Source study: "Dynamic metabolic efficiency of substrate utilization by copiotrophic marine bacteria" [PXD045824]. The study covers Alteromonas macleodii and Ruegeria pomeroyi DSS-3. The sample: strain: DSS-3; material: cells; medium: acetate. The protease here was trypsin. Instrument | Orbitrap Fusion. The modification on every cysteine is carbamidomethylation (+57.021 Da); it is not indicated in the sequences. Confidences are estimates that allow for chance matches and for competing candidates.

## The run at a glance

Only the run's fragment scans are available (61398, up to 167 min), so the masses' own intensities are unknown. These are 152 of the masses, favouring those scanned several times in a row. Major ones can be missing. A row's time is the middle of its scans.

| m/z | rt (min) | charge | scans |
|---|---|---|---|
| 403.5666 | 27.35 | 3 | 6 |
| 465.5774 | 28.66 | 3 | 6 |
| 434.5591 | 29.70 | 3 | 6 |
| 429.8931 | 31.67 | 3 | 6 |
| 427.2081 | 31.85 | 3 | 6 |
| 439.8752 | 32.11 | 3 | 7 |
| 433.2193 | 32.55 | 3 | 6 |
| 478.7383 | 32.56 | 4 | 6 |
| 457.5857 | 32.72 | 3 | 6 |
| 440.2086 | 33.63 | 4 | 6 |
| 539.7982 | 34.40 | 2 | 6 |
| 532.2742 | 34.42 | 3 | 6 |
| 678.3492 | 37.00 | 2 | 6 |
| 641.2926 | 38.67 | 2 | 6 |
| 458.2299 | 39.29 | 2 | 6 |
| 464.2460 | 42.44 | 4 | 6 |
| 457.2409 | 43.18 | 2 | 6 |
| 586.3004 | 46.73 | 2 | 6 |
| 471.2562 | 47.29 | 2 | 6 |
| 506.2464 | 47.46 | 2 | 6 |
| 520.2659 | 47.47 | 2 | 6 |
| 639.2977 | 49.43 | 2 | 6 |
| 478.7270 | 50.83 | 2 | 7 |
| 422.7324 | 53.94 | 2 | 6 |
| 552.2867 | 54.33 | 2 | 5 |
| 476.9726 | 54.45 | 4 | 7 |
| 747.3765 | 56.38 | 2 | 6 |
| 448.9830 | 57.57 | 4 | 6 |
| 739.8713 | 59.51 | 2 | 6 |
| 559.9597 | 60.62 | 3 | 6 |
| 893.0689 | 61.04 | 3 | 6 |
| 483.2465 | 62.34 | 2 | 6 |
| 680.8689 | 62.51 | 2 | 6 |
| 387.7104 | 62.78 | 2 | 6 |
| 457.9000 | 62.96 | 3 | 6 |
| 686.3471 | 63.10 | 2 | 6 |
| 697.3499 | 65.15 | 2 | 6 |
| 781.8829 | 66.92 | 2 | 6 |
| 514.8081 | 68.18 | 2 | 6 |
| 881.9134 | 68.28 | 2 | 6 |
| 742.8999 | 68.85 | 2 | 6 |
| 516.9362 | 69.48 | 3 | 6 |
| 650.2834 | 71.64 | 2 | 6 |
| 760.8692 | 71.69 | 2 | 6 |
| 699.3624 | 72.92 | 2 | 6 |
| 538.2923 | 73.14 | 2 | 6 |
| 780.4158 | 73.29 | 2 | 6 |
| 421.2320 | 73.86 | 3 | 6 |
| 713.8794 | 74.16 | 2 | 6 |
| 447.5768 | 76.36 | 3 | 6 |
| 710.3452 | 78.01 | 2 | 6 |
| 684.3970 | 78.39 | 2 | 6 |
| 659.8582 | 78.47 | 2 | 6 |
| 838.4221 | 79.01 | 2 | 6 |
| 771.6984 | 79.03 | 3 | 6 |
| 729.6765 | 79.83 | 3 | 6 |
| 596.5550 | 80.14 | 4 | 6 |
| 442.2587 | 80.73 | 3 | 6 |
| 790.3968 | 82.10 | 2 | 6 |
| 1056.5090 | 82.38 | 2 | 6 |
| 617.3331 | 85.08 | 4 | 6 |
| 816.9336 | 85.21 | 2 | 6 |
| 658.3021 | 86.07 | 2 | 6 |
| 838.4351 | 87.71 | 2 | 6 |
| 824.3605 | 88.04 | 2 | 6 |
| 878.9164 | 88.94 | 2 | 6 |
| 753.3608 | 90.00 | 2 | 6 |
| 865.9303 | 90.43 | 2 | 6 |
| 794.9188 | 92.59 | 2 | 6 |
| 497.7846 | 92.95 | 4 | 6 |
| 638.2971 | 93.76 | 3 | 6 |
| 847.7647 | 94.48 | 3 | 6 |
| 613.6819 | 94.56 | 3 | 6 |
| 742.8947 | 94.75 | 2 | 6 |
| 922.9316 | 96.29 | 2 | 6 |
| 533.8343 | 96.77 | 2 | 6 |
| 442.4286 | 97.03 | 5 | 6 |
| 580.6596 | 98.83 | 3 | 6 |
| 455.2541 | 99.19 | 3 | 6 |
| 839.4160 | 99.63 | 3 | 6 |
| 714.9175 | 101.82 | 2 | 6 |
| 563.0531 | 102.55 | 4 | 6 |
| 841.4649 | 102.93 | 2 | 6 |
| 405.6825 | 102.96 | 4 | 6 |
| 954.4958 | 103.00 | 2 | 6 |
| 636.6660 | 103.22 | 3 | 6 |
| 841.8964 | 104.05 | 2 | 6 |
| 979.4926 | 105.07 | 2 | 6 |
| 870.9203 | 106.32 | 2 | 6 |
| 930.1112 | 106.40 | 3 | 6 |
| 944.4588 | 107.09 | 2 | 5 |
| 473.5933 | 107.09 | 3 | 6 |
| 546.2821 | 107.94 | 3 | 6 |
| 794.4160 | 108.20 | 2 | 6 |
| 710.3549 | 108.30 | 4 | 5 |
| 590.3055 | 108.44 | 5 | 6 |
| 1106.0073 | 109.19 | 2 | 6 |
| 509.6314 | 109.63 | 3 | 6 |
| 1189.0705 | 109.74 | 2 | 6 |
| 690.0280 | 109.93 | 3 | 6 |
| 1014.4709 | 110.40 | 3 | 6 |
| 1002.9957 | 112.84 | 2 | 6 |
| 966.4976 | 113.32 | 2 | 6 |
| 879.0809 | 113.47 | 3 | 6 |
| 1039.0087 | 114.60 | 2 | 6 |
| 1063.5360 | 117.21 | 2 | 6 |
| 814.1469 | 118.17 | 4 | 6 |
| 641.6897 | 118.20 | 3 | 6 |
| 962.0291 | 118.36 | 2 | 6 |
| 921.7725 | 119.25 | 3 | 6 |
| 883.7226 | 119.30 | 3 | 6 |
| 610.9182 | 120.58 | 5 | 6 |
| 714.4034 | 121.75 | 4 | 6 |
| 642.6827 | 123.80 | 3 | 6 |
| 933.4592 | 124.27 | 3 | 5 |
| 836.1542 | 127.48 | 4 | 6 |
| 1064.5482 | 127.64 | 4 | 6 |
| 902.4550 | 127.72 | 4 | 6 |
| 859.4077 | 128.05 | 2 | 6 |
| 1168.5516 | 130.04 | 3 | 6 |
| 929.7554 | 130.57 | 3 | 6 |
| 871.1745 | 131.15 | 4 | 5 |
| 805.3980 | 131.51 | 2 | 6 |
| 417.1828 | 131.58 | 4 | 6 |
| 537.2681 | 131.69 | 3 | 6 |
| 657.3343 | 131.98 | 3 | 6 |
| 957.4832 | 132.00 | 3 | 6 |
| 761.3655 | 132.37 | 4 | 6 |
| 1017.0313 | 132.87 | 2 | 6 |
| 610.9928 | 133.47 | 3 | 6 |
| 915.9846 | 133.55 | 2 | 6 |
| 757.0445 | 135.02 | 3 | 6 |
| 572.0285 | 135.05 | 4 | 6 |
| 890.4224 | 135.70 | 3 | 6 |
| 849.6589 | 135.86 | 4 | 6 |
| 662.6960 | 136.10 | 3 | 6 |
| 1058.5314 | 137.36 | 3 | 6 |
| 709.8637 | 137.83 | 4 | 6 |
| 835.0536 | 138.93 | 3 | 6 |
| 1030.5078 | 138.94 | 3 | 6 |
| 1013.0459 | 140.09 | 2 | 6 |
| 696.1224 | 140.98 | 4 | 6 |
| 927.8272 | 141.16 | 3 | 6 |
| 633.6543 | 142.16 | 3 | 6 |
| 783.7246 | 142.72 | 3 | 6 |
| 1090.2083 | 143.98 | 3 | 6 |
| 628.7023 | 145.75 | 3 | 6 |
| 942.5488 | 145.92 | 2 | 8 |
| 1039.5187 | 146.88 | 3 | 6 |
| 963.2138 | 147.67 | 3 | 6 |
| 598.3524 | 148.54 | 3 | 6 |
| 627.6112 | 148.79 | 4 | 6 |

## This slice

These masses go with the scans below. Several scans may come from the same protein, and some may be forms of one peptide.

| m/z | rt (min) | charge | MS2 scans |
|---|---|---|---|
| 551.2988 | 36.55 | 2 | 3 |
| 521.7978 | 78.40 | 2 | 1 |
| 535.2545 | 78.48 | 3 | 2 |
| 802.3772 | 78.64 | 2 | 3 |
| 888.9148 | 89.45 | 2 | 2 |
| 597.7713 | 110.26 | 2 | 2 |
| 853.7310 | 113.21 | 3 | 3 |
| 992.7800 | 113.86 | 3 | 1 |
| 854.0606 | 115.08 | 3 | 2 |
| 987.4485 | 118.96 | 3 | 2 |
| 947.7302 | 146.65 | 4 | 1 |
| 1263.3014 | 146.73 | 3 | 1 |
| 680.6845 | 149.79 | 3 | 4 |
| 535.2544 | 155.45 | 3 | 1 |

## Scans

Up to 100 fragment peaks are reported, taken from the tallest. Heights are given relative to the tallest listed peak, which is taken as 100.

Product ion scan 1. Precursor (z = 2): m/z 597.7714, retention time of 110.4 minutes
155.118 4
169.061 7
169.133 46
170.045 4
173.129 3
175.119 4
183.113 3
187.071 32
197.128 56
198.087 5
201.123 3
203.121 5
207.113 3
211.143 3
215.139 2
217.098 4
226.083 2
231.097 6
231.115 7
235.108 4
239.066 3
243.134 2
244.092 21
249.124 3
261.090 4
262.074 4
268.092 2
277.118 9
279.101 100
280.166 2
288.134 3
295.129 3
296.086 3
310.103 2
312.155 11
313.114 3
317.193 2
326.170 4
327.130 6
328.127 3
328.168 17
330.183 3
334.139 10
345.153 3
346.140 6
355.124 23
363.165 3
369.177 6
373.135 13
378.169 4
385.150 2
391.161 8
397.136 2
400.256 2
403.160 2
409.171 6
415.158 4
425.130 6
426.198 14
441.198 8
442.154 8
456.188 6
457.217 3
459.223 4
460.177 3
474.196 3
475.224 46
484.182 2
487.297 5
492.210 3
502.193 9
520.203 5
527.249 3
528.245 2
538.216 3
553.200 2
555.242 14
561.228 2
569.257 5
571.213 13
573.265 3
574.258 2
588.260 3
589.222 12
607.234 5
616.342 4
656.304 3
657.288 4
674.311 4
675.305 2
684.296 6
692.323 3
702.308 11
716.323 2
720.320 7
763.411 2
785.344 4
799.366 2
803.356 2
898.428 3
Peptide call: EGGEFSIPVME - 99%
Peak assignments:
* 169.06 = b2-H2O
* 169.13 = internal PV-CO
* 173.13 = internal SI-CO
* 183.11 = internal SI-H2O
* 187.07 = b2
* 197.13 = internal PV
* 201.12 = internal SI
* 203.12 = internal VM-CO
* 207.11 = internal FS-CO
* 211.14 = internal IP
* 217.10 = internal FS-H2O
* 226.08 = b3-H2O
* 231.12 = internal VM
* 235.11 = internal FS
* 244.09 = b3
* 249.12 = internal EF-CO
* 261.09 = y2-H2O
* 277.12 = internal EF
* 279.10 = y2
* 328.17 = internal PVM
* 334.14 = internal GEF
* 355.12 = b4-H2O
* 373.14 = b4
* 378.17 = y3
* 391.16 = internal GGEF
* 475.22 = y4
* 492.21 = a5
* 502.19 = b5-H2O
* 520.20 = b5
* 589.22 = b6-H2O
* 607.23 = b6
* 692.32 = a7
* 702.31 = b7-H2O
* 720.32 = b7
* 799.37 = b8-H2O
* 898.43 = b9-H2O

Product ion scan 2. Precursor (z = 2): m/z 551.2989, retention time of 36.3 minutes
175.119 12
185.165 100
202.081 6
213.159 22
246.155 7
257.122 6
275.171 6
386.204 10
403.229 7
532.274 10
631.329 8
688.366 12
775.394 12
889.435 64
Peptide call: LVNSGVEQGAK - 99%
Peak assignments:
* 185.17 = a2
* 202.08 = internal NS
* 213.16 = b2
* 257.12 = internal QGA
* 275.17 = y3
* 386.20 = y4-NH3
* 403.23 = y4
* 532.27 = y5
* 688.37 = y7
* 775.39 = y8
* 889.44 = y9

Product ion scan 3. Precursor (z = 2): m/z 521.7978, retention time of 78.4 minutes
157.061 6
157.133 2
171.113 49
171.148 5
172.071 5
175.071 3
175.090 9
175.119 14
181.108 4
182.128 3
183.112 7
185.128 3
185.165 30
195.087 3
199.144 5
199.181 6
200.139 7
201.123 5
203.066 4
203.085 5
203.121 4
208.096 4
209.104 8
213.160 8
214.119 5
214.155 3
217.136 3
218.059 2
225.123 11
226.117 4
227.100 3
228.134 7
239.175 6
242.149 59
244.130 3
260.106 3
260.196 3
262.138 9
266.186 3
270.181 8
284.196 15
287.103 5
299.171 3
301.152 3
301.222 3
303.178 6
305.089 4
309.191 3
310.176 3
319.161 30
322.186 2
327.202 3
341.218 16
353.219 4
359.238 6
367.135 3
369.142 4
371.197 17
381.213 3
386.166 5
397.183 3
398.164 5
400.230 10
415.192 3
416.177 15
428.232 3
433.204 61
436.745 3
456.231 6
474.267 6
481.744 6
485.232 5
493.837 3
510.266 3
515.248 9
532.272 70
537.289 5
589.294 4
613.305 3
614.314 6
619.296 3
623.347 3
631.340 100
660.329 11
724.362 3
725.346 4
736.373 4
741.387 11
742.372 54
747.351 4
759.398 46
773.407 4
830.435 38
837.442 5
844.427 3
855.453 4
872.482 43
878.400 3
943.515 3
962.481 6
Peptide call: GILQVVNGDK - 99%
Peak assignments:
* 171.11 = b2
* 171.15 = internal VV-CO
* 172.07 = internal NG
* 199.14 = internal VV
* 200.14 = internal QV-CO
* 214.12 = internal VN
* 214.16 = internal LQ-CO
* 228.13 = internal QV
* 242.15 = internal LQ
* 244.13 = y2-H2O
* 262.14 = y2
* 266.19 = b3-H2O
* 284.20 = b3
* 301.15 = y3-H2O
* 319.16 = y3
* 327.20 = internal QVV
* 341.22 = internal LQV
* 371.20 = y7-H2O^2+
* 386.17 = internal VNGD
* 415.19 = y4-H2O
* 416.18 = y4-NH3
* 428.23 = y8-NH3^2+
* 433.20 = y4
* 436.75 = y8^2+
* 515.25 = y5-NH3
* 532.27 = y5
* 614.31 = y6-NH3
* 631.34 = y6
* 741.39 = y7-H2O
* 742.37 = y7-NH3
* 759.40 = y7
* 855.45 = y8-NH3
* 872.48 = y8

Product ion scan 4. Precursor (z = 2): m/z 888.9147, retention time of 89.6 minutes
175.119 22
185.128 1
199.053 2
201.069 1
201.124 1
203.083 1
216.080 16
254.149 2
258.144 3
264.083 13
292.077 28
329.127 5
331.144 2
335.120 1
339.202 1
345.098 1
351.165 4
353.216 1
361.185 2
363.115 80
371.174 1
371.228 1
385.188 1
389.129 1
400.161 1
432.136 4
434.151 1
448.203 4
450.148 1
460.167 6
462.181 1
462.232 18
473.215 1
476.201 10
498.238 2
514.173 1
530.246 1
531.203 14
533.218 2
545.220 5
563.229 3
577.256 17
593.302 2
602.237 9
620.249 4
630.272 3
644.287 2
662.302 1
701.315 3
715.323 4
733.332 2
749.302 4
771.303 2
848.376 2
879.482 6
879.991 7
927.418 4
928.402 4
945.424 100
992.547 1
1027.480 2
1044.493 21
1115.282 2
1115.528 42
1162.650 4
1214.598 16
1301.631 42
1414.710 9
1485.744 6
Peptide call: CMAISVAVPVGDDTADR - 99%
Peak assignments:
* 175.12 = y1
* 185.13 = internal AI
* 201.12 = internal IS
* 203.08 = internal MA
* 254.15 = internal PVG
* 258.14 = internal SVA
* 264.08 = a2
* 292.08 = b2
* 335.12 = a3
* 345.10 = b3-H2O
* 353.22 = internal VPVG
* 361.19 = y3
* 363.12 = b3
* 371.23 = internal AISV
* 389.13 = internal GDDT
* 448.20 = a4
* 462.23 = y4
* 473.22 = y9^2+
* 476.20 = b4
* 545.22 = b5-H2O
* 563.23 = b5
* 577.26 = y5
* 644.29 = b6-H2O
* 662.30 = b6
* 715.32 = b7-H2O
* 733.33 = b7
* 749.30 = y7
* 848.38 = y8
* 927.42 = y9-H2O
* 928.40 = y9-NH3
* 945.42 = y9
* 1027.48 = y10-NH3
* 1044.49 = y10
* 1115.53 = y11
* 1214.60 = y12
* 1301.63 = y13
* 1414.71 = y14
* 1485.74 = y15

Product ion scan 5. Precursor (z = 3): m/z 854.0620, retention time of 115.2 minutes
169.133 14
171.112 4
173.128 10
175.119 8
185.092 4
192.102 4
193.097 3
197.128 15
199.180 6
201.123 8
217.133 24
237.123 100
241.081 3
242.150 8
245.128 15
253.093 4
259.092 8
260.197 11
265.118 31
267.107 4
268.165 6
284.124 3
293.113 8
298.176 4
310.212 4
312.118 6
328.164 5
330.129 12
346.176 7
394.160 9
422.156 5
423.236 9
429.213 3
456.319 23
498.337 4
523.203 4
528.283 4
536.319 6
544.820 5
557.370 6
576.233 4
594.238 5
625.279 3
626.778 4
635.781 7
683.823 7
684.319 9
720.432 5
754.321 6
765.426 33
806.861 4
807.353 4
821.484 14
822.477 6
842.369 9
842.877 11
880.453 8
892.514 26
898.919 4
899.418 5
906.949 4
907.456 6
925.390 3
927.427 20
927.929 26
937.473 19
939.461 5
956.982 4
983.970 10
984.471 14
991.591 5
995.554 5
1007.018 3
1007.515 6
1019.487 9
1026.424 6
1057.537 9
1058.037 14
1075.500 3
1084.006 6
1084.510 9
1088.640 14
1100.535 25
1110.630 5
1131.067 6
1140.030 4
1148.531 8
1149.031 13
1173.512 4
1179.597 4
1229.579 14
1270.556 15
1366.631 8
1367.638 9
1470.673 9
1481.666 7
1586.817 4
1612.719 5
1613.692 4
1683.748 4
Peptide call: TYEEALGLAMDHEYGN[Deamidated]GTAIFTR - 99%
Peak assignments:
* 171.11 = internal LG
* 175.12 = y1
* 237.12 = a2
* 241.08 = internal EE-H2O
* 242.15 = internal ALG
* 253.09 = internal DH
* 259.09 = internal EE
* 265.12 = b2
* 267.11 = internal HE
* 293.11 = internal YE
* 312.12 = internal EEA-H2O
* 330.13 = internal EEA
* 394.16 = b3
* 422.16 = internal YEE
* 423.24 = y3
* 523.20 = b4
* 536.32 = y4
* 576.23 = b5-H2O
* 594.24 = b5
* 683.82 = y12^2+
* 684.32 = y12^2+ M+1
* 765.43 = y7
* 806.86 = y14^2+
* 842.37 = y15^2+
* 842.88 = y15^2+ M+1
* 880.45 = y8
* 898.92 = y16^2+
* 899.42 = y16^2+ M+1
* 927.43 = y17^2+
* 927.93 = y17^2+ M+1
* 937.47 = y9
* 983.97 = y18^2+
* 984.47 = y18^2+ M+1
* 1019.49 = y19^2+
* 1075.50 = y20-NH3^2+
* 1084.01 = y20^2+
* 1084.51 = y20^2+ M+1
* 1100.54 = y10
* 1148.53 = y21^2+
* 1149.03 = y21^2+ M+1
* 1229.58 = y11
* 1366.63 = y12
* 1367.64 = y12 M+1
* 1481.67 = y13
* 1612.72 = y14
* 1683.75 = y15

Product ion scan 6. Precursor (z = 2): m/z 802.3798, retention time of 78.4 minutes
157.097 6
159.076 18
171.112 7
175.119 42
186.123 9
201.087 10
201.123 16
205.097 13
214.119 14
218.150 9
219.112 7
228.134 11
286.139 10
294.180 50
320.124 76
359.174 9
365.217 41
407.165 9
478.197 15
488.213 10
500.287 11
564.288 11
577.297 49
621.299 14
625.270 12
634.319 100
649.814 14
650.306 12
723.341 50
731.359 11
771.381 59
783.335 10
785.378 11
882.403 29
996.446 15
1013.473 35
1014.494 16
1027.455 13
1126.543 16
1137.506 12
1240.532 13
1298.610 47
Peptide call: SAFGDLNQHGPDAFK - 99%
Peak assignments:
* 159.08 = b2
* 205.10 = internal FG
* 219.11 = internal AF
* 228.13 = internal LN
* 286.14 = internal GDL
* 294.18 = y2
* 320.12 = internal FGD
* 365.22 = y3
* 407.17 = internal HGPD
* 478.20 = b5
* 577.30 = y5
* 621.30 = y11^2+
* 634.32 = y6
* 649.81 = y12^2+
* 723.34 = y13^2+
* 771.38 = y7
* 882.40 = y8-NH3
* 996.45 = y9-NH3
* 1013.47 = y9
* 1027.46 = b10
* 1298.61 = y12

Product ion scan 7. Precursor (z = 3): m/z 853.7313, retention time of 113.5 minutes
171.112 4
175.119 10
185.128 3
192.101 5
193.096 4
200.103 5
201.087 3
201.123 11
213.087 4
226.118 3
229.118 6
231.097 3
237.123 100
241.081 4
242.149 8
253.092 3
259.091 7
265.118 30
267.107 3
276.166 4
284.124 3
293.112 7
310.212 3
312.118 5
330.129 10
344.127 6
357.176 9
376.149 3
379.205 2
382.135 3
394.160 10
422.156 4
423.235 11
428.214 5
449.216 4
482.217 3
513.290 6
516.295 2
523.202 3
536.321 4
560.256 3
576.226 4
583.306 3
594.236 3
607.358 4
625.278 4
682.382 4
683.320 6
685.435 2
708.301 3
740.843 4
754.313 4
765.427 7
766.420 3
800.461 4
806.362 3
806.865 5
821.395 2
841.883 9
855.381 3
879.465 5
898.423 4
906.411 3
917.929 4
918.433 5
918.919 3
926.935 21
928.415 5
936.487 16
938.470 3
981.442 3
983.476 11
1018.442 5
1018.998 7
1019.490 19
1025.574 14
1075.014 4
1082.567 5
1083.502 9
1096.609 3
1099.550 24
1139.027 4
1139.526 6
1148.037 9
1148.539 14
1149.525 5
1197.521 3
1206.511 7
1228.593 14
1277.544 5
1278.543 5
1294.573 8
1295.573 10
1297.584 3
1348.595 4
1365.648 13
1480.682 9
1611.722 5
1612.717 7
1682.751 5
Against scan 5, the neutral mass is about 0.99 Da lighter. Shared peaks include that scan's b2, b3, b4, b5, y1, y3, y4 and y7. Shifted by that mass: scan 5's y8 to 879.47, y9 to 936.49, y10 to 1099.55, y11 to 1228.59, y12 to 1365.65.
Peptide call: TYEEALGLAMDHEYGNGTAIFTR - 99%
Peak assignments:
* 171.11 = internal LG
* 175.12 = y1
* 185.13 = internal AL
* 201.09 = internal EA
* 231.10 = internal EE-CO
* 237.12 = a2
* 241.08 = internal EE-H2O
* 242.15 = internal ALG
* 253.09 = internal DH
* 259.09 = internal EE
* 265.12 = b2
* 267.11 = internal HE
* 276.17 = y2
* 293.11 = internal YE
* 312.12 = internal EEA-H2O
* 330.13 = internal EEA
* 376.15 = b3-H2O
* 382.14 = internal DHE
* 394.16 = b3
* 422.16 = internal YEE
* 423.24 = y3
* 523.20 = b4
* 536.32 = y4
* 576.23 = b5-H2O
* 594.24 = b5
* 607.36 = y5
* 740.84 = y13^2+
* 765.43 = y7
* 806.36 = y14^2+
* 806.87 = y14^2+ M+1
* 841.88 = y15^2+
* 879.47 = y8
* 898.42 = y16^2+
* 917.93 = y17-H2O^2+
* 918.43 = y17-H2O^2+ M+1
* 926.94 = y17^2+
* 936.49 = y9
* 983.48 = y18^2+
* 1019.00 = y19^2+
* 1099.55 = y10
* 1139.03 = y21-H2O^2+
* 1139.53 = y21-NH3^2+
* 1148.04 = y21^2+
* 1148.54 = y21^2+ M+1
* 1228.59 = y11
* 1365.65 = y12
* 1480.68 = y13
* 1611.72 = y14
* 1612.72 = y14 M+1
* 1682.75 = y15
Probably co-isolated: TYGINGHYIPMDVAPQDLAQVVR/3 at m/z 853.10, with y6 685.44, y7 800.46, b8 906.41, b9 1019.49, y9 1025.57, y10 1096.61

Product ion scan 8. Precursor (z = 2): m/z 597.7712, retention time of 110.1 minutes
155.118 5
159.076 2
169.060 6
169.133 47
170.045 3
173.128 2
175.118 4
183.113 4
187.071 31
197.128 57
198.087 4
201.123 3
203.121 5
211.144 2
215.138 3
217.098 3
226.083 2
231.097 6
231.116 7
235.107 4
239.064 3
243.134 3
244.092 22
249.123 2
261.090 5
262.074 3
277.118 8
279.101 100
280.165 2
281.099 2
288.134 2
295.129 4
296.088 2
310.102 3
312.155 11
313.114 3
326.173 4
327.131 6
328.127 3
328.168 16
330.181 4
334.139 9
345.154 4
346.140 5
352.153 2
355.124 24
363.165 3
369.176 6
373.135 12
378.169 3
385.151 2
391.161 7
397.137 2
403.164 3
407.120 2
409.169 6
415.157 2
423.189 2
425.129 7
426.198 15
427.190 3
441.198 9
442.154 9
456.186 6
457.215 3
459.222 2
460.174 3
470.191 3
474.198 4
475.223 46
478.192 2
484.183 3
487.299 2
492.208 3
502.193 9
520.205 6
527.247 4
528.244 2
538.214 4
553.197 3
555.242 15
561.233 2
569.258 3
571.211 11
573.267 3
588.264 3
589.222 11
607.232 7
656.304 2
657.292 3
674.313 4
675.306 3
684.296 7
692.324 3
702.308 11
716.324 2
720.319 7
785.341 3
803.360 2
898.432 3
Same precursor as scan 1 and at about the same time. The peaks in common include scan 1's b3, b4, b5, b6, b7, y2, y3 and y4.
Peptide call: EGGEFSIPVME - 99%
Peak assignments:
* 159.08 = a2
* 169.06 = b2-H2O
* 169.13 = internal PV-CO
* 173.13 = internal SI-CO
* 183.11 = internal SI-H2O
* 187.07 = b2
* 197.13 = internal PV
* 201.12 = internal SI
* 203.12 = internal VM-CO
* 211.14 = internal IP
* 217.10 = internal FS-H2O
* 226.08 = b3-H2O
* 231.12 = internal VM
* 235.11 = internal FS
* 244.09 = b3
* 249.12 = internal EF-CO
* 261.09 = y2-H2O
* 277.12 = internal EF
* 279.10 = y2
* 328.17 = internal PVM
* 334.14 = internal GEF
* 355.12 = b4-H2O
* 373.14 = b4
* 378.17 = y3
* 391.16 = internal GGEF
* 457.22 = y4-H2O
* 475.22 = y4
* 492.21 = a5
* 502.19 = b5-H2O
* 520.21 = b5
* 589.22 = b6-H2O
* 607.23 = b6
* 692.32 = a7
* 702.31 = b7-H2O
* 720.32 = b7
* 898.43 = b9-H2O

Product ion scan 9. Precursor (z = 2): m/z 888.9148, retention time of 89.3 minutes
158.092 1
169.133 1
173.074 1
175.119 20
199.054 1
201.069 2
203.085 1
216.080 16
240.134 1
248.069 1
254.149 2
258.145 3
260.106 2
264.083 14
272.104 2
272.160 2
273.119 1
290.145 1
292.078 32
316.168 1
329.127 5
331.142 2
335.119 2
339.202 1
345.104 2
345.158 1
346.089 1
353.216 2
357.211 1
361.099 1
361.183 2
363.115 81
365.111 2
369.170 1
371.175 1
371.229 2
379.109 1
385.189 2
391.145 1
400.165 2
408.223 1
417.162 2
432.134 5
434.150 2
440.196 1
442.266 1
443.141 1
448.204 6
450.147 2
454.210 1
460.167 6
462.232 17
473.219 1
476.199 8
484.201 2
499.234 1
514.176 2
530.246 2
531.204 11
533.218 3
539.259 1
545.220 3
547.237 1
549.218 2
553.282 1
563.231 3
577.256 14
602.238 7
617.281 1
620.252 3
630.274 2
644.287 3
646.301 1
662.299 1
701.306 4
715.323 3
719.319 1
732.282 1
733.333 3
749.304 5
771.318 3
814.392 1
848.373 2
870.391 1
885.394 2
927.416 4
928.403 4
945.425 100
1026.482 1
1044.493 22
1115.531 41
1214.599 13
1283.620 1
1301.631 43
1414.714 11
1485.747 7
Same precursor as scan 4 and at about the same time. Recurring here: scan 4's y9, y9^2+, y10, y11, y12, y13, y14 and y15.
Peptide call: CMAISVAVPVGDDTADR - 99%
Peak assignments:
* 158.09 = y1-NH3
* 175.12 = y1
* 203.09 = internal MA
* 240.13 = internal SVA-H2O
* 254.15 = internal PVG
* 258.15 = internal SVA
* 264.08 = a2
* 272.16 = internal AIS
* 273.12 = y2-NH3
* 290.15 = y2
* 292.08 = b2
* 316.17 = internal MAI
* 335.12 = a3
* 345.10 = b3-H2O
* 353.22 = internal VPVG
* 357.21 = internal SVAV
* 361.18 = y3
* 363.12 = b3
* 371.23 = internal AISV
* 448.20 = a4
* 462.23 = y4
* 473.22 = y9^2+
* 476.20 = b4
* 484.20 = internal PVGDD
* 545.22 = b5-H2O
* 563.23 = b5
* 577.26 = y5
* 644.29 = b6-H2O
* 662.30 = b6
* 715.32 = b7-H2O
* 732.28 = y7-NH3
* 733.33 = b7
* 749.30 = y7
* 814.39 = b8-H2O
* 848.37 = y8
* 927.42 = y9-H2O
* 928.40 = y9-NH3
* 945.43 = y9
* 1026.48 = y10-H2O
* 1044.49 = y10
* 1115.53 = y11
* 1214.60 = y12
* 1283.62 = y13-H2O
* 1301.63 = y13
* 1414.71 = y14
* 1485.75 = y15

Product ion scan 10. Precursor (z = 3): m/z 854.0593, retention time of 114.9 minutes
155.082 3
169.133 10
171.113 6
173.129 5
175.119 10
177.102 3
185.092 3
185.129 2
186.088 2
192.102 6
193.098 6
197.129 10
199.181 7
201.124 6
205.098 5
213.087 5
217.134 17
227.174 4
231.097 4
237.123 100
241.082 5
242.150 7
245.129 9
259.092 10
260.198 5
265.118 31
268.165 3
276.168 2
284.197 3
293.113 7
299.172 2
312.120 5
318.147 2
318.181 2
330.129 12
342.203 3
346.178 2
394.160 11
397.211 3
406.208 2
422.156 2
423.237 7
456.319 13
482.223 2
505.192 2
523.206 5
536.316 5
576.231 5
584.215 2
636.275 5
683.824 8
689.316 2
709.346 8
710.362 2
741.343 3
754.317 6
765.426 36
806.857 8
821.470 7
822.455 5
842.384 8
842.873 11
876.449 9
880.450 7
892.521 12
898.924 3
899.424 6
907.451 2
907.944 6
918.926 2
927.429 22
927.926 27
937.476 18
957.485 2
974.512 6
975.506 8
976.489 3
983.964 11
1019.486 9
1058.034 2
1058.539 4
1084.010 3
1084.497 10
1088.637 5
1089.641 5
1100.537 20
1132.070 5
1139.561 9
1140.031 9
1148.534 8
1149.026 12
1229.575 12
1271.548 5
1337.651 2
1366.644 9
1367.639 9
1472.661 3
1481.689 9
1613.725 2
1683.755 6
Same precursor as scan 5 and at about the same time. Recurring here: that scan's y15, y15^2+, y16^2+, y17^2+, y18^2+, y19^2+, y20^2+ and y21^2+.
Peptide call: TYEEALGLAMDHEYGN[Deamidated]GTAIFTR - 99%
Peak assignments:
* 171.11 = internal LG
* 175.12 = y1
* 185.13 = internal AL
* 231.10 = internal EE-CO
* 237.12 = a2
* 241.08 = internal EE-H2O
* 242.15 = internal ALG
* 259.09 = internal EE
* 265.12 = b2
* 276.17 = y2
* 284.20 = internal LGL
* 293.11 = internal YE
* 312.12 = internal EEA-H2O
* 330.13 = internal EEA
* 394.16 = b3
* 406.21 = y3-NH3
* 422.16 = internal YEE
* 423.24 = y3
* 505.19 = b4-H2O
* 523.21 = b4
* 536.32 = y4
* 576.23 = b5-H2O
* 683.82 = y12^2+
* 689.32 = b6-H2O
* 741.34 = y13^2+
* 765.43 = y7
* 806.86 = y14^2+
* 842.38 = y15^2+
* 880.45 = y8
* 898.92 = y16^2+
* 899.42 = y16^2+ M+1
* 918.93 = y17-NH3^2+
* 927.43 = y17^2+
* 927.93 = y17^2+ M+1
* 937.48 = y9
* 983.96 = y18^2+
* 1019.49 = y19^2+
* 1084.01 = y20^2+
* 1100.54 = y10
* 1140.03 = y21-NH3^2+
* 1148.53 = y21^2+
* 1149.03 = y21^2+ M+1
* 1229.58 = y11
* 1366.64 = y12
* 1367.64 = y12 M+1
* 1481.69 = y13
* 1683.76 = y15

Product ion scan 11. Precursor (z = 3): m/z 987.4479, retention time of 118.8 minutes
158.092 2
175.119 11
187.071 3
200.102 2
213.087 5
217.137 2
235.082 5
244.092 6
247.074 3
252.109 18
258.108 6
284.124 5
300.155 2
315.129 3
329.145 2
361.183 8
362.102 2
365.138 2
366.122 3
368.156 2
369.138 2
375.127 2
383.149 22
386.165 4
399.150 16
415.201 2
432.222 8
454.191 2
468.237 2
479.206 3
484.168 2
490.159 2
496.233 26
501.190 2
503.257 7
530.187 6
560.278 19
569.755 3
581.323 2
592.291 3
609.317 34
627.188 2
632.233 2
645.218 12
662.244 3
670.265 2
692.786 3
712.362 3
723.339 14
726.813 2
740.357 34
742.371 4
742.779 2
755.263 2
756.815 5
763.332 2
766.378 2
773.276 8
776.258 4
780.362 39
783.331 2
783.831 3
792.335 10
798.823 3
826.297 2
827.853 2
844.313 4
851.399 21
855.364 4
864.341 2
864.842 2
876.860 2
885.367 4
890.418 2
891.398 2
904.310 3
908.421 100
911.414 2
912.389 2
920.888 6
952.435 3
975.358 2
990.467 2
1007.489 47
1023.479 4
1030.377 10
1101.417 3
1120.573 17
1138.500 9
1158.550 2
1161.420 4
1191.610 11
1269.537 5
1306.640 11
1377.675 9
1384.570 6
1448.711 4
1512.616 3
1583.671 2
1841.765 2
Peptide call: NHMIIMPDADMDQAADALVGAGYGAAGER - 99%
Peak assignments:
* 158.09 = y1-NH3
* 175.12 = y1
* 187.07 = internal DA
* 200.10 = internal QA
* 213.09 = internal PD
* 235.08 = b2-NH3
* 244.09 = internal DQ
* 247.07 = internal DM
* 252.11 = b2
* 258.11 = internal AAD
* 284.12 = internal PDA
* 300.16 = internal DAL
* 315.13 = internal DQA
* 329.15 = internal AADA
* 361.18 = y3
* 362.10 = internal DMD
* 365.14 = b3-H2O
* 366.12 = b3-NH3
* 383.15 = b3
* 386.17 = internal DQAA
* 399.15 = internal PDAD
* 432.22 = y4
* 468.24 = a4
* 479.21 = b4-NH3
* 490.16 = internal DMDQ
* 496.23 = b4
* 503.26 = y5
* 530.19 = internal PDADM
* 560.28 = y6
* 569.76 = b10^2+
* 581.32 = a5
* 592.29 = b5-NH3
* 609.32 = b5
* 645.22 = internal PDADMD
* 692.79 = b12^2+
* 712.36 = a6
* 723.34 = y7
* 740.36 = b6
* 756.82 = b13^2+
* 763.33 = y8-NH3
* 780.36 = y8
* 783.33 = b14-H2O^2+
* 792.34 = b14^2+
* 827.85 = b15^2+
* 851.40 = y9
* 876.86 = b16-NH3^2+
* 885.37 = b16^2+
* 890.42 = y10-H2O
* 891.40 = y10-NH3
* 908.42 = y10
* 920.89 = b17^2+
* 952.44 = b8
* 990.47 = y11-NH3
* 1007.49 = y11
* 1023.48 = b9
* 1120.57 = y12
* 1138.50 = b10
* 1191.61 = y13
* 1269.54 = b11
* 1306.64 = y14
* 1377.68 = y15
* 1384.57 = b12
* 1448.71 = y16
* 1512.62 = b13
* 1583.67 = b14

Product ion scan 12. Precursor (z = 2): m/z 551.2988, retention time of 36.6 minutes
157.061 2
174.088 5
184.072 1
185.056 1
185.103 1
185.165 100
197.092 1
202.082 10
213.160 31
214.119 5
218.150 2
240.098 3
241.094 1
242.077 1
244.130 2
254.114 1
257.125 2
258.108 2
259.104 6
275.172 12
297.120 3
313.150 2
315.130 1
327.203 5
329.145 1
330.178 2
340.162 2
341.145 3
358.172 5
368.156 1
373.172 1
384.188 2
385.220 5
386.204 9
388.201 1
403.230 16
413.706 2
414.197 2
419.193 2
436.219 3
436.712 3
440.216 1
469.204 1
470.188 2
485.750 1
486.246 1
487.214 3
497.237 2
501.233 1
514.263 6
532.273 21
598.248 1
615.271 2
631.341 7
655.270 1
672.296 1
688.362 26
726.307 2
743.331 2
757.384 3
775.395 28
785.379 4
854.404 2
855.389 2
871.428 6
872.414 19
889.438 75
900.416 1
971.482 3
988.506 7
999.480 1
Same precursor as scan 2 and at about the same time. Shared peaks include that scan's b2, y3, y4, y5, y7, y8 and y9.
Peptide call: LVNSGVEQGAK - 99%
Peak assignments:
* 174.09 = internal NS-CO
* 184.07 = internal NS-H2O
* 185.17 = a2
* 202.08 = internal NS
* 213.16 = b2
* 214.12 = internal VN
* 218.15 = y2
* 240.10 = internal EQ-H2O
* 241.09 = internal NSG-H2O
* 244.13 = internal SGV
* 257.13 = internal QGA
* 258.11 = internal EQ
* 259.10 = internal NSG
* 275.17 = y3
* 297.12 = internal EQG-H2O
* 315.13 = internal EQG
* 327.20 = b3
* 358.17 = internal VNSG
* 373.17 = internal SGVE
* 385.22 = y4-H2O
* 386.20 = y4-NH3
* 388.20 = y8^2+
* 403.23 = y4
* 414.20 = internal GVEQ
* 436.22 = y9-H2O^2+
* 436.71 = y9-NH3^2+
* 485.75 = y10-H2O^2+
* 486.25 = y10-NH3^2+
* 514.26 = y5-H2O
* 532.27 = y5
* 631.34 = y6
* 688.36 = y7
* 757.38 = y8-H2O
* 775.40 = y8
* 871.43 = y9-H2O
* 872.41 = y9-NH3
* 889.44 = y9
* 971.48 = y10-NH3
* 988.51 = y10

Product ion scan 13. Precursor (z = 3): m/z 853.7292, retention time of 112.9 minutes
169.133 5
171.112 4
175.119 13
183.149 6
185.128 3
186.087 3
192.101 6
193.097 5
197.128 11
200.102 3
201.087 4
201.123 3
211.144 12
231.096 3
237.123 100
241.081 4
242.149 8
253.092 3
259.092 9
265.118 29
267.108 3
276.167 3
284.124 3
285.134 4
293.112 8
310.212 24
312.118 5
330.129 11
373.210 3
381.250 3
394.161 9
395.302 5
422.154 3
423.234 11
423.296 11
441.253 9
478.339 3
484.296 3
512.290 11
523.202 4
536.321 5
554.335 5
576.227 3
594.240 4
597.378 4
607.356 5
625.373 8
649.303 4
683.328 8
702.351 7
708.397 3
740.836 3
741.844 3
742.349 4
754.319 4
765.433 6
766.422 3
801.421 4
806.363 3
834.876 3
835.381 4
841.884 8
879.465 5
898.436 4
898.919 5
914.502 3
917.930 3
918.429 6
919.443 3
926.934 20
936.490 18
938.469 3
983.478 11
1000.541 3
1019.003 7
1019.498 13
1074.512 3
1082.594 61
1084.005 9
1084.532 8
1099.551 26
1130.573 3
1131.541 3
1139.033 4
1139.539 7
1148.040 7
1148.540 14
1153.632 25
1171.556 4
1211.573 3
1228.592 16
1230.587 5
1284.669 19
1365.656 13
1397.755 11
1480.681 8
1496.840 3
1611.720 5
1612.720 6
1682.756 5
The same precursor as scan 7. Recurring here: that scan's y14, y14^2+, y15, y15^2+, y17^2+, y18^2+, y19^2+ and y21^2+.
Peptide call: TYEEALGLAMDHEYGNGTAIFTR - 99%
Peak assignments:
* 171.11 = internal LG
* 175.12 = y1
* 185.13 = internal AL
* 201.09 = internal EA
* 231.10 = internal EE-CO
* 237.12 = a2
* 241.08 = internal EE-H2O
* 242.15 = internal ALG
* 253.09 = internal DH
* 259.09 = internal EE
* 265.12 = b2
* 267.11 = internal HE
* 276.17 = y2
* 293.11 = internal YE
* 312.12 = internal EEA-H2O
* 330.13 = internal EEA
* 394.16 = b3
* 422.15 = internal YEE
* 423.23 = y3
* 523.20 = b4
* 536.32 = y4
* 576.23 = b5-H2O
* 594.24 = b5
* 607.36 = y5
* 683.33 = y12^2+
* 708.40 = y6
* 740.84 = y13^2+
* 765.43 = y7
* 806.36 = y14^2+
* 841.88 = y15^2+
* 879.47 = y8
* 917.93 = y17-H2O^2+
* 918.43 = y17-NH3^2+
* 926.93 = y17^2+
* 936.49 = y9
* 983.48 = y18^2+
* 1019.00 = y19^2+
* 1019.50 = y19^2+ M+1
* 1074.51 = y20-H2O^2+
* 1099.55 = y10
* 1139.03 = y21-H2O^2+
* 1139.54 = y21-H2O^2+ M+1
* 1148.04 = y21^2+
* 1148.54 = y21^2+ M+1
* 1211.57 = y11-NH3
* 1228.59 = y11
* 1365.66 = y12
* 1480.68 = y13
* 1611.72 = y14
* 1612.72 = y14 M+1
* 1682.76 = y15

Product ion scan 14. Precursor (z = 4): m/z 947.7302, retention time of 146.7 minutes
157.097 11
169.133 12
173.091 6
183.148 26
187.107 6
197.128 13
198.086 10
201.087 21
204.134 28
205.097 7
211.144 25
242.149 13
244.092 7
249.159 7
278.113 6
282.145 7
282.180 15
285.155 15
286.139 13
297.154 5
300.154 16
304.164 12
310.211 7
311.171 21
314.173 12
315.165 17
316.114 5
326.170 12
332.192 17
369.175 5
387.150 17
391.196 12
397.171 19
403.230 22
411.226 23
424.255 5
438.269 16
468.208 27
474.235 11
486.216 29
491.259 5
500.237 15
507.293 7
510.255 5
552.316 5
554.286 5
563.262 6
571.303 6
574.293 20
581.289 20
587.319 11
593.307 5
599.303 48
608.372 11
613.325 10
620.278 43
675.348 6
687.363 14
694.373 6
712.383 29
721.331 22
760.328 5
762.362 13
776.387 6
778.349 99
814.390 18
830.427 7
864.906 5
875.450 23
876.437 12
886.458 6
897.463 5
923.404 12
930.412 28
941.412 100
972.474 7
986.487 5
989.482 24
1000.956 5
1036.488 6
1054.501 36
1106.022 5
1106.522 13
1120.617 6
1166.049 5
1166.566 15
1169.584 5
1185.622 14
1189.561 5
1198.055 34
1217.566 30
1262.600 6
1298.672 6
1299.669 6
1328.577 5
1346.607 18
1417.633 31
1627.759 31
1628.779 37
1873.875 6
Peptide call: EAVDAILYNPVIQSVGFVGSTPIAEYIYGTGCAQGK - 99%
Peak assignments:
* 157.10 = internal VG
* 169.13 = internal PV-CO
* 173.09 = a2
* 183.15 = internal PI-CO
* 187.11 = y2-NH3
* 197.13 = internal PV
* 201.09 = b2
* 204.13 = y2
* 205.10 = internal GF
* 211.14 = internal PI
* 242.15 = internal IQ
* 278.11 = internal YN
* 282.15 = b3-H2O
* 282.18 = internal PIA
* 286.14 = internal AVD
* 300.15 = b3
* 304.16 = internal VGF
* 310.21 = internal PVI
* 311.17 = internal NPV
* 314.17 = internal IAE
* 315.17 = y3-NH3
* 332.19 = y3
* 391.20 = internal LYN
* 397.17 = b4-H2O
* 403.23 = y4
* 411.23 = internal PIAE
* 424.26 = internal NPVI
* 438.27 = internal PVIQ
* 468.21 = b5-H2O
* 474.24 = internal YNPV
* 486.22 = b5
* 563.26 = y5
* 581.29 = b6-H2O
* 599.30 = b6
* 620.28 = y6
* 694.37 = b7-H2O
* 712.38 = b7
* 721.33 = y7
* 760.33 = y8-H2O
* 778.35 = y8
* 814.39 = y15^2+
* 864.91 = y16^2+
* 875.45 = b8
* 923.40 = y9-H2O
* 941.41 = y9
* 972.47 = b9-NH3
* 986.49 = y19^2+
* 989.48 = b9
* 1036.49 = y10-H2O
* 1054.50 = y10
* 1185.62 = b11
* 1217.57 = y11
* 1328.58 = y12-H2O
* 1346.61 = y12
* 1417.63 = y13
* 1627.76 = y15

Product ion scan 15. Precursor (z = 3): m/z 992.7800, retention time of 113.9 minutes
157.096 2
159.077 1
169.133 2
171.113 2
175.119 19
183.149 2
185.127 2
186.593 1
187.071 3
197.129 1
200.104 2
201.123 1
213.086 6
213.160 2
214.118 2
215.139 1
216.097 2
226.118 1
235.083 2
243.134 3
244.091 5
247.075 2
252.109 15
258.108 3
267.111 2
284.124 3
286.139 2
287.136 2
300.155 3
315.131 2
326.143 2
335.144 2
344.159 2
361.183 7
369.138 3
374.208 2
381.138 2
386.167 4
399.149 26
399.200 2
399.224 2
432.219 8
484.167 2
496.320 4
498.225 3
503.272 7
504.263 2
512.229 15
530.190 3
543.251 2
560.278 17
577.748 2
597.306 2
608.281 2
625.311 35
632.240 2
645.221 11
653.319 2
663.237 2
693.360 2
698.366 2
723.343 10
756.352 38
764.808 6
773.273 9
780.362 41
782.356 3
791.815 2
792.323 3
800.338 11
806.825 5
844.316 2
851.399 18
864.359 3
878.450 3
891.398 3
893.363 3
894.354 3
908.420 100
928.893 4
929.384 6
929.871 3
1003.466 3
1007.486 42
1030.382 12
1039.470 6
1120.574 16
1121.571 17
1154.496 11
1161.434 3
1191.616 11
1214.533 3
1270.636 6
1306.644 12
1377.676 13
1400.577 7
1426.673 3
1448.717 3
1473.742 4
Relative to scan 11, the neutral mass is about 16.00 Da heavier. Shared peaks include scan 11's y9, y10, y11, y12, y13, y14, y15 and y16. Shifted by that mass: scan 11's b3 to 399.15, b4 to 512.23, b5 to 625.31, b6 to 756.35, b9 to 1039.47.
Peptide call: NHM[Oxidation]IIMPDADMDQAADALVGAGYGAAGER - 99%
Peak assignments:
* 157.10 = internal VG
* 159.08 = internal DA-CO
* 175.12 = y1
* 185.13 = internal AL
* 187.07 = internal DA
* 200.10 = internal QA
* 213.09 = internal PD
* 213.16 = internal LV
* 216.10 = internal DQ-CO
* 235.08 = b2-NH3
* 244.09 = internal DQ
* 247.08 = internal DM
* 252.11 = b2
* 258.11 = internal AAD
* 284.12 = internal PDA
* 287.14 = y2-NH3
* 300.16 = internal DAL
* 315.13 = internal DQA
* 335.14 = b3-CH4SO
* 344.16 = y3-NH3
* 361.18 = y3
* 374.21 = internal M[Oxidation]II
* 381.14 = b3-H2O
* 386.17 = internal DQAA
* 399.15 = b3
* 399.22 = internal DALV
* 432.22 = y4
* 512.23 = b4
* 530.19 = internal PDADM
* 543.25 = y6-NH3
* 560.28 = y6
* 577.75 = b10^2+
* 608.28 = b5-NH3
* 625.31 = b5
* 645.22 = internal PDADMD
* 723.34 = y7
* 756.35 = b6
* 764.81 = b13^2+
* 780.36 = y8
* 791.82 = b14-NH3^2+
* 792.32 = b14-NH3^2+ M+1
* 800.34 = b14^2+
* 851.40 = y9
* 891.40 = y10-NH3
* 893.36 = b16^2+
* 908.42 = y10
* 928.89 = b17^2+
* 1007.49 = y11
* 1039.47 = b9
* 1120.57 = y12
* 1121.57 = y12 M+1
* 1154.50 = b10
* 1191.62 = y13
* 1306.64 = y14
* 1377.68 = y15
* 1400.58 = b12
* 1448.72 = y16

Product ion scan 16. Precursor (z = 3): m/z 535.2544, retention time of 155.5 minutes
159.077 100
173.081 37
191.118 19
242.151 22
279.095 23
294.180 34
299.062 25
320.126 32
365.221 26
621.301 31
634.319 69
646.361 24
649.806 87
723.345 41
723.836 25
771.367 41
Same neutral mass as scan 6, in a different charge state, but 77 min later. The peaks in common include scan 6's b2, y2, y3, y6, y7, y11^2+, y12^2+ and y13^2+.
Peptide call: SAFGDLNQHGPDAFK - 99%
Peak assignments:
* 159.08 = b2
* 294.18 = y2
* 320.13 = internal FGD
* 365.22 = y3
* 621.30 = y11^2+
* 634.32 = y6
* 649.81 = y12^2+
* 723.35 = y13^2+
* 771.37 = y7

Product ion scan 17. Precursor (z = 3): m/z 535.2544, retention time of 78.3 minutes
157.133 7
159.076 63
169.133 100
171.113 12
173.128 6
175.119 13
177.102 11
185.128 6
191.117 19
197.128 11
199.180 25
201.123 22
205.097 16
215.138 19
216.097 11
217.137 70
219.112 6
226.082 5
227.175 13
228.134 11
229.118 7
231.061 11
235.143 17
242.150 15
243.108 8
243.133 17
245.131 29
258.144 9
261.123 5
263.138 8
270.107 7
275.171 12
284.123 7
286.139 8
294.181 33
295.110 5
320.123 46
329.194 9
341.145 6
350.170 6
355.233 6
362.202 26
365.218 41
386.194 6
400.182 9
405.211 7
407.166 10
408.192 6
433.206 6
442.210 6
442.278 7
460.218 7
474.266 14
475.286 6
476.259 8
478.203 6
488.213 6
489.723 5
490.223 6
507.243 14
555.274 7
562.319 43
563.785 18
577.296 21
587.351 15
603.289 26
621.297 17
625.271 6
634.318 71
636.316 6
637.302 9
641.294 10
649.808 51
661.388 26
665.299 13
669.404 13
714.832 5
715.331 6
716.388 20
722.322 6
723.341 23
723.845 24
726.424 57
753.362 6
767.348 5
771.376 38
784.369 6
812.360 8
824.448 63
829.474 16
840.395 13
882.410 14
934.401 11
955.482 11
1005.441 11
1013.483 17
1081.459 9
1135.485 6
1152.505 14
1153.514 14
Same precursor as scan 16, but 77 min earlier. Shared peaks include scan 16's b2, y2, y3, y6, y7, y11^2+, y12^2+ and y13^2+.
Peptide call: SAFGDLNQHGPDAFK - 99%
Peak assignments:
* 159.08 = b2
* 270.11 = internal GPD
* 284.12 = internal PDA
* 286.14 = internal GDL
* 294.18 = y2
* 320.12 = internal FGD
* 341.15 = internal GPDA
* 365.22 = y3
* 386.19 = y7^2+
* 400.18 = internal GDLN
* 407.17 = internal HGPD
* 433.21 = internal FGDL
* 507.24 = y9^2+
* 555.27 = y10-NH3^2+
* 563.79 = y10^2+
* 577.30 = y5
* 621.30 = y11^2+
* 634.32 = y6
* 641.29 = y12-NH3^2+
* 649.81 = y12^2+
* 714.83 = y13-NH3^2+
* 715.33 = y13-NH3^2+ M+1
* 723.34 = y13^2+
* 723.85 = y13^2+ M+1
* 753.36 = y7-H2O
* 771.38 = y7
* 882.41 = y8-NH3
* 1013.48 = y9
Probably co-isolated: LMYVSLSQK/2 at m/z 534.79, with b2 245.13, y2 275.17, y3 362.20, b3 408.19, y4 475.29, y5 562.32, y6 661.39, y7 824.45

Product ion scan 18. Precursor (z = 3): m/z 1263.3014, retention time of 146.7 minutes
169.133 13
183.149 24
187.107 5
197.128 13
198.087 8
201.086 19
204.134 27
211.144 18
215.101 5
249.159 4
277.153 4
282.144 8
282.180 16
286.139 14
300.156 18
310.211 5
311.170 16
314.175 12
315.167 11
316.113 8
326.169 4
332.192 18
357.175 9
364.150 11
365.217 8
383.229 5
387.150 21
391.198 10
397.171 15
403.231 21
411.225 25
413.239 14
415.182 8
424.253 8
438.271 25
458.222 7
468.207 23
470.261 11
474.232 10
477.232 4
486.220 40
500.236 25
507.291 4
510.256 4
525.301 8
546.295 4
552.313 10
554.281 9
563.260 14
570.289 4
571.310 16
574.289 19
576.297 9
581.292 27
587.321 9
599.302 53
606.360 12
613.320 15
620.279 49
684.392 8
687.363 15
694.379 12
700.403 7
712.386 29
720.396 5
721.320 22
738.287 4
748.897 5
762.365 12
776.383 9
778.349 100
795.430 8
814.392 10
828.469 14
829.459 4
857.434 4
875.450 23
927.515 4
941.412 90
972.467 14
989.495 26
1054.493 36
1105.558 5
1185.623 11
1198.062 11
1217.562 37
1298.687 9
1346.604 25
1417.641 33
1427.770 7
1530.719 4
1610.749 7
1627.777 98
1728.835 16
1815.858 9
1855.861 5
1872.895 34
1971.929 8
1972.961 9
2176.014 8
The same neutral mass as scan 14, in a different charge state and at about the same time. Recurring here: scan 14's y8, y9, y10, y11, y12, y13, y15 and y15^2+.
Peptide call: EAVDAILYNPVIQSVGFVGSTPIAEYIYGTGCAQGK - 99%
Peak assignments:
* 169.13 = internal PV-CO
* 183.15 = internal PI-CO
* 187.11 = y2-NH3
* 197.13 = internal PV
* 201.09 = b2
* 204.13 = y2
* 211.14 = internal PI
* 215.10 = internal VD
* 249.16 = internal LY-CO
* 277.15 = internal LY
* 282.14 = b3-H2O
* 282.18 = internal PIA
* 286.14 = internal AVD
* 300.16 = b3
* 310.21 = internal PVI
* 311.17 = internal NPV
* 315.17 = y3-NH3
* 332.19 = y3
* 357.18 = internal AVDA
* 364.15 = internal AEY
* 383.23 = internal TPIA
* 391.20 = internal LYN
* 397.17 = b4-H2O
* 403.23 = y4
* 411.23 = internal PIAE
* 413.24 = internal DAIL
* 415.18 = b4
* 424.25 = internal NPVI
* 438.27 = internal PVIQ
* 458.22 = a5
* 468.21 = b5-H2O
* 474.23 = internal YNPV
* 477.23 = internal IAEY
* 486.22 = b5
* 525.30 = internal PVIQS
* 563.26 = y5
* 571.31 = a6
* 574.29 = internal PIAEY
* 581.29 = b6-H2O
* 599.30 = b6
* 620.28 = y6
* 684.39 = a7
* 694.38 = b7-H2O
* 712.39 = b7
* 721.32 = y7
* 778.35 = y8
* 814.39 = y15^2+
* 857.43 = b8-H2O
* 875.45 = b8
* 941.41 = y9
* 972.47 = b9-NH3
* 989.50 = b9
* 1054.49 = y10
* 1185.62 = b11
* 1217.56 = y11
* 1298.69 = b12
* 1346.60 = y12
* 1417.64 = y13
* 1530.72 = y14
* 1610.75 = y15-NH3
* 1627.78 = y15
* 1728.84 = y16
* 1815.86 = y17
* 1855.86 = y18-NH3
* 1872.90 = y18
* 1971.93 = y19
* 2176.01 = y21

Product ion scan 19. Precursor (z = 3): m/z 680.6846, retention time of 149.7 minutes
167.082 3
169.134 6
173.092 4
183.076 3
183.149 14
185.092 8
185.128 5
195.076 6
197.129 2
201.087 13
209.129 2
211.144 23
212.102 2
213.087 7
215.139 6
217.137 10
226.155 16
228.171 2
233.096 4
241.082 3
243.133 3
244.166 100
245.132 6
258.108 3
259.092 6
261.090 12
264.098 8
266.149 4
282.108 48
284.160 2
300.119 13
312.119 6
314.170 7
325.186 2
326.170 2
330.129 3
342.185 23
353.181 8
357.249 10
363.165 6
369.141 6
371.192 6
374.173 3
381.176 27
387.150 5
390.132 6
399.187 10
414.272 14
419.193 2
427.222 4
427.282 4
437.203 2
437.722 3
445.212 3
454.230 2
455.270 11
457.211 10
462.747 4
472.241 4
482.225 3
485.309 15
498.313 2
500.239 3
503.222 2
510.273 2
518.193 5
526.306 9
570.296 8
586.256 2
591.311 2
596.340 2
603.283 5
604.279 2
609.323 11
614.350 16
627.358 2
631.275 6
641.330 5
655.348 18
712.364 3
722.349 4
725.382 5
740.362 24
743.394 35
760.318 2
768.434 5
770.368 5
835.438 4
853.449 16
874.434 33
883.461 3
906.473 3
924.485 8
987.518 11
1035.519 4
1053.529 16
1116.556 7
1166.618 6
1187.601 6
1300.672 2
Peptide call: DPSVPLMLAELMEEAGLPK - 99%
Peak assignments:
* 169.13 = internal VP-CO
* 173.09 = internal AE-CO
* 183.08 = internal AE-H2O
* 183.15 = internal PL-CO
* 185.09 = a2
* 185.13 = internal LA
* 195.08 = b2-H2O
* 197.13 = internal VP
* 201.09 = internal AE
* 211.14 = internal PL
* 213.09 = b2
* 215.14 = internal EL-CO
* 217.14 = internal LM-CO
* 226.16 = y2-H2O
* 233.10 = internal ME-CO
* 241.08 = internal EE-H2O
* 243.13 = internal EL
* 244.17 = y2
* 245.13 = internal LM
* 258.11 = internal EAG
* 259.09 = internal EE
* 261.09 = internal ME
* 266.15 = internal PSV-H2O
* 282.11 = b3-H2O
* 284.16 = internal PSV
* 300.12 = b3
* 312.12 = internal EEA-H2O
* 314.17 = internal LAE
* 330.13 = internal EEA
* 342.19 = internal PLM
* 357.25 = y3
* 371.19 = a4
* 374.17 = internal ELM
* 381.18 = b4-H2O
* 387.15 = internal EEAG
* 390.13 = internal MEE
* 399.19 = b4
* 414.27 = y4
* 437.72 = y8^2+
* 445.21 = internal MLAE
* 455.27 = internal PLML
* 485.31 = y5
* 526.31 = internal PLMLA
* 591.31 = b6-H2O
* 596.34 = y6-H2O
* 609.32 = b6
* 614.35 = y6
* 655.35 = internal PLMLAE
* 722.35 = b7-H2O
* 725.38 = y7-H2O
* 740.36 = b7
* 743.39 = y7
* 835.44 = b8-H2O
* 853.45 = b8
* 874.43 = y8
* 906.47 = b9-H2O
* 924.49 = b9
* 987.52 = y9
* 1035.52 = b10-H2O
* 1053.53 = b10
* 1116.56 = y10
* 1166.62 = b11
* 1187.60 = y11
* 1300.67 = y12

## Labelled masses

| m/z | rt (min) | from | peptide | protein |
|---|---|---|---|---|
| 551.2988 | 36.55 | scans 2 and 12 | LVNSGVEQGAK | mmsA |
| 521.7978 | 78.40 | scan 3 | GILQVVNGDK | mmsA |
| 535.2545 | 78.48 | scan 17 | SAFGDLNQHGPDAFK | mmsA |
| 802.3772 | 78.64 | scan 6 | SAFGDLNQHGPDAFK | mmsA |
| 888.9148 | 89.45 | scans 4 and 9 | CMAISVAVPVGDDTADR | mmsA |
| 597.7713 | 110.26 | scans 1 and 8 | EGGEFSIPVME | mmsA |
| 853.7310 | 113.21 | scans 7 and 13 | TYEEALGLAMDHEYGNGTAIFTR | mmsA |
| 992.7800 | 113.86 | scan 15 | NHM[Oxidation]IIMPDADMDQAADALVGAGYGAAGER | mmsA |
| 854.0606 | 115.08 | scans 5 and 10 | TYEEALGLAMDHEYGN[Deamidated]GTAIFTR | mmsA |
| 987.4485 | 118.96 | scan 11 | NHMIIMPDADMDQAADALVGAGYGAAGER | mmsA |
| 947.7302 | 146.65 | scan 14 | EAVDAILYNPVIQSVGFVGSTPIAEYIYGTGCAQGK | mmsA |
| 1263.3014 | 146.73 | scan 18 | EAVDAILYNPVIQSVGFVGSTPIAEYIYGTGCAQGK | mmsA |
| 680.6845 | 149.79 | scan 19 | DPSVPLMLAELMEEAGLPK | mmsA |
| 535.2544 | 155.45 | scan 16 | SAFGDLNQHGPDAFK | mmsA |

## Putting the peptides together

- Scans 1, 2, 3, 4, 5, 6, 7, 8, 9, 10, 11, 12, 13, 14, 15, 16, 17, 18 and 19: 9 peptides of methylmalonate-semialdehyde dehydrogenase (CoA acylating) (mmsA, Q5LRC6). These scans cover residues 178-242, 252-297, 337-347, 397-419, 457-471 and 489-499 of its 499 residues.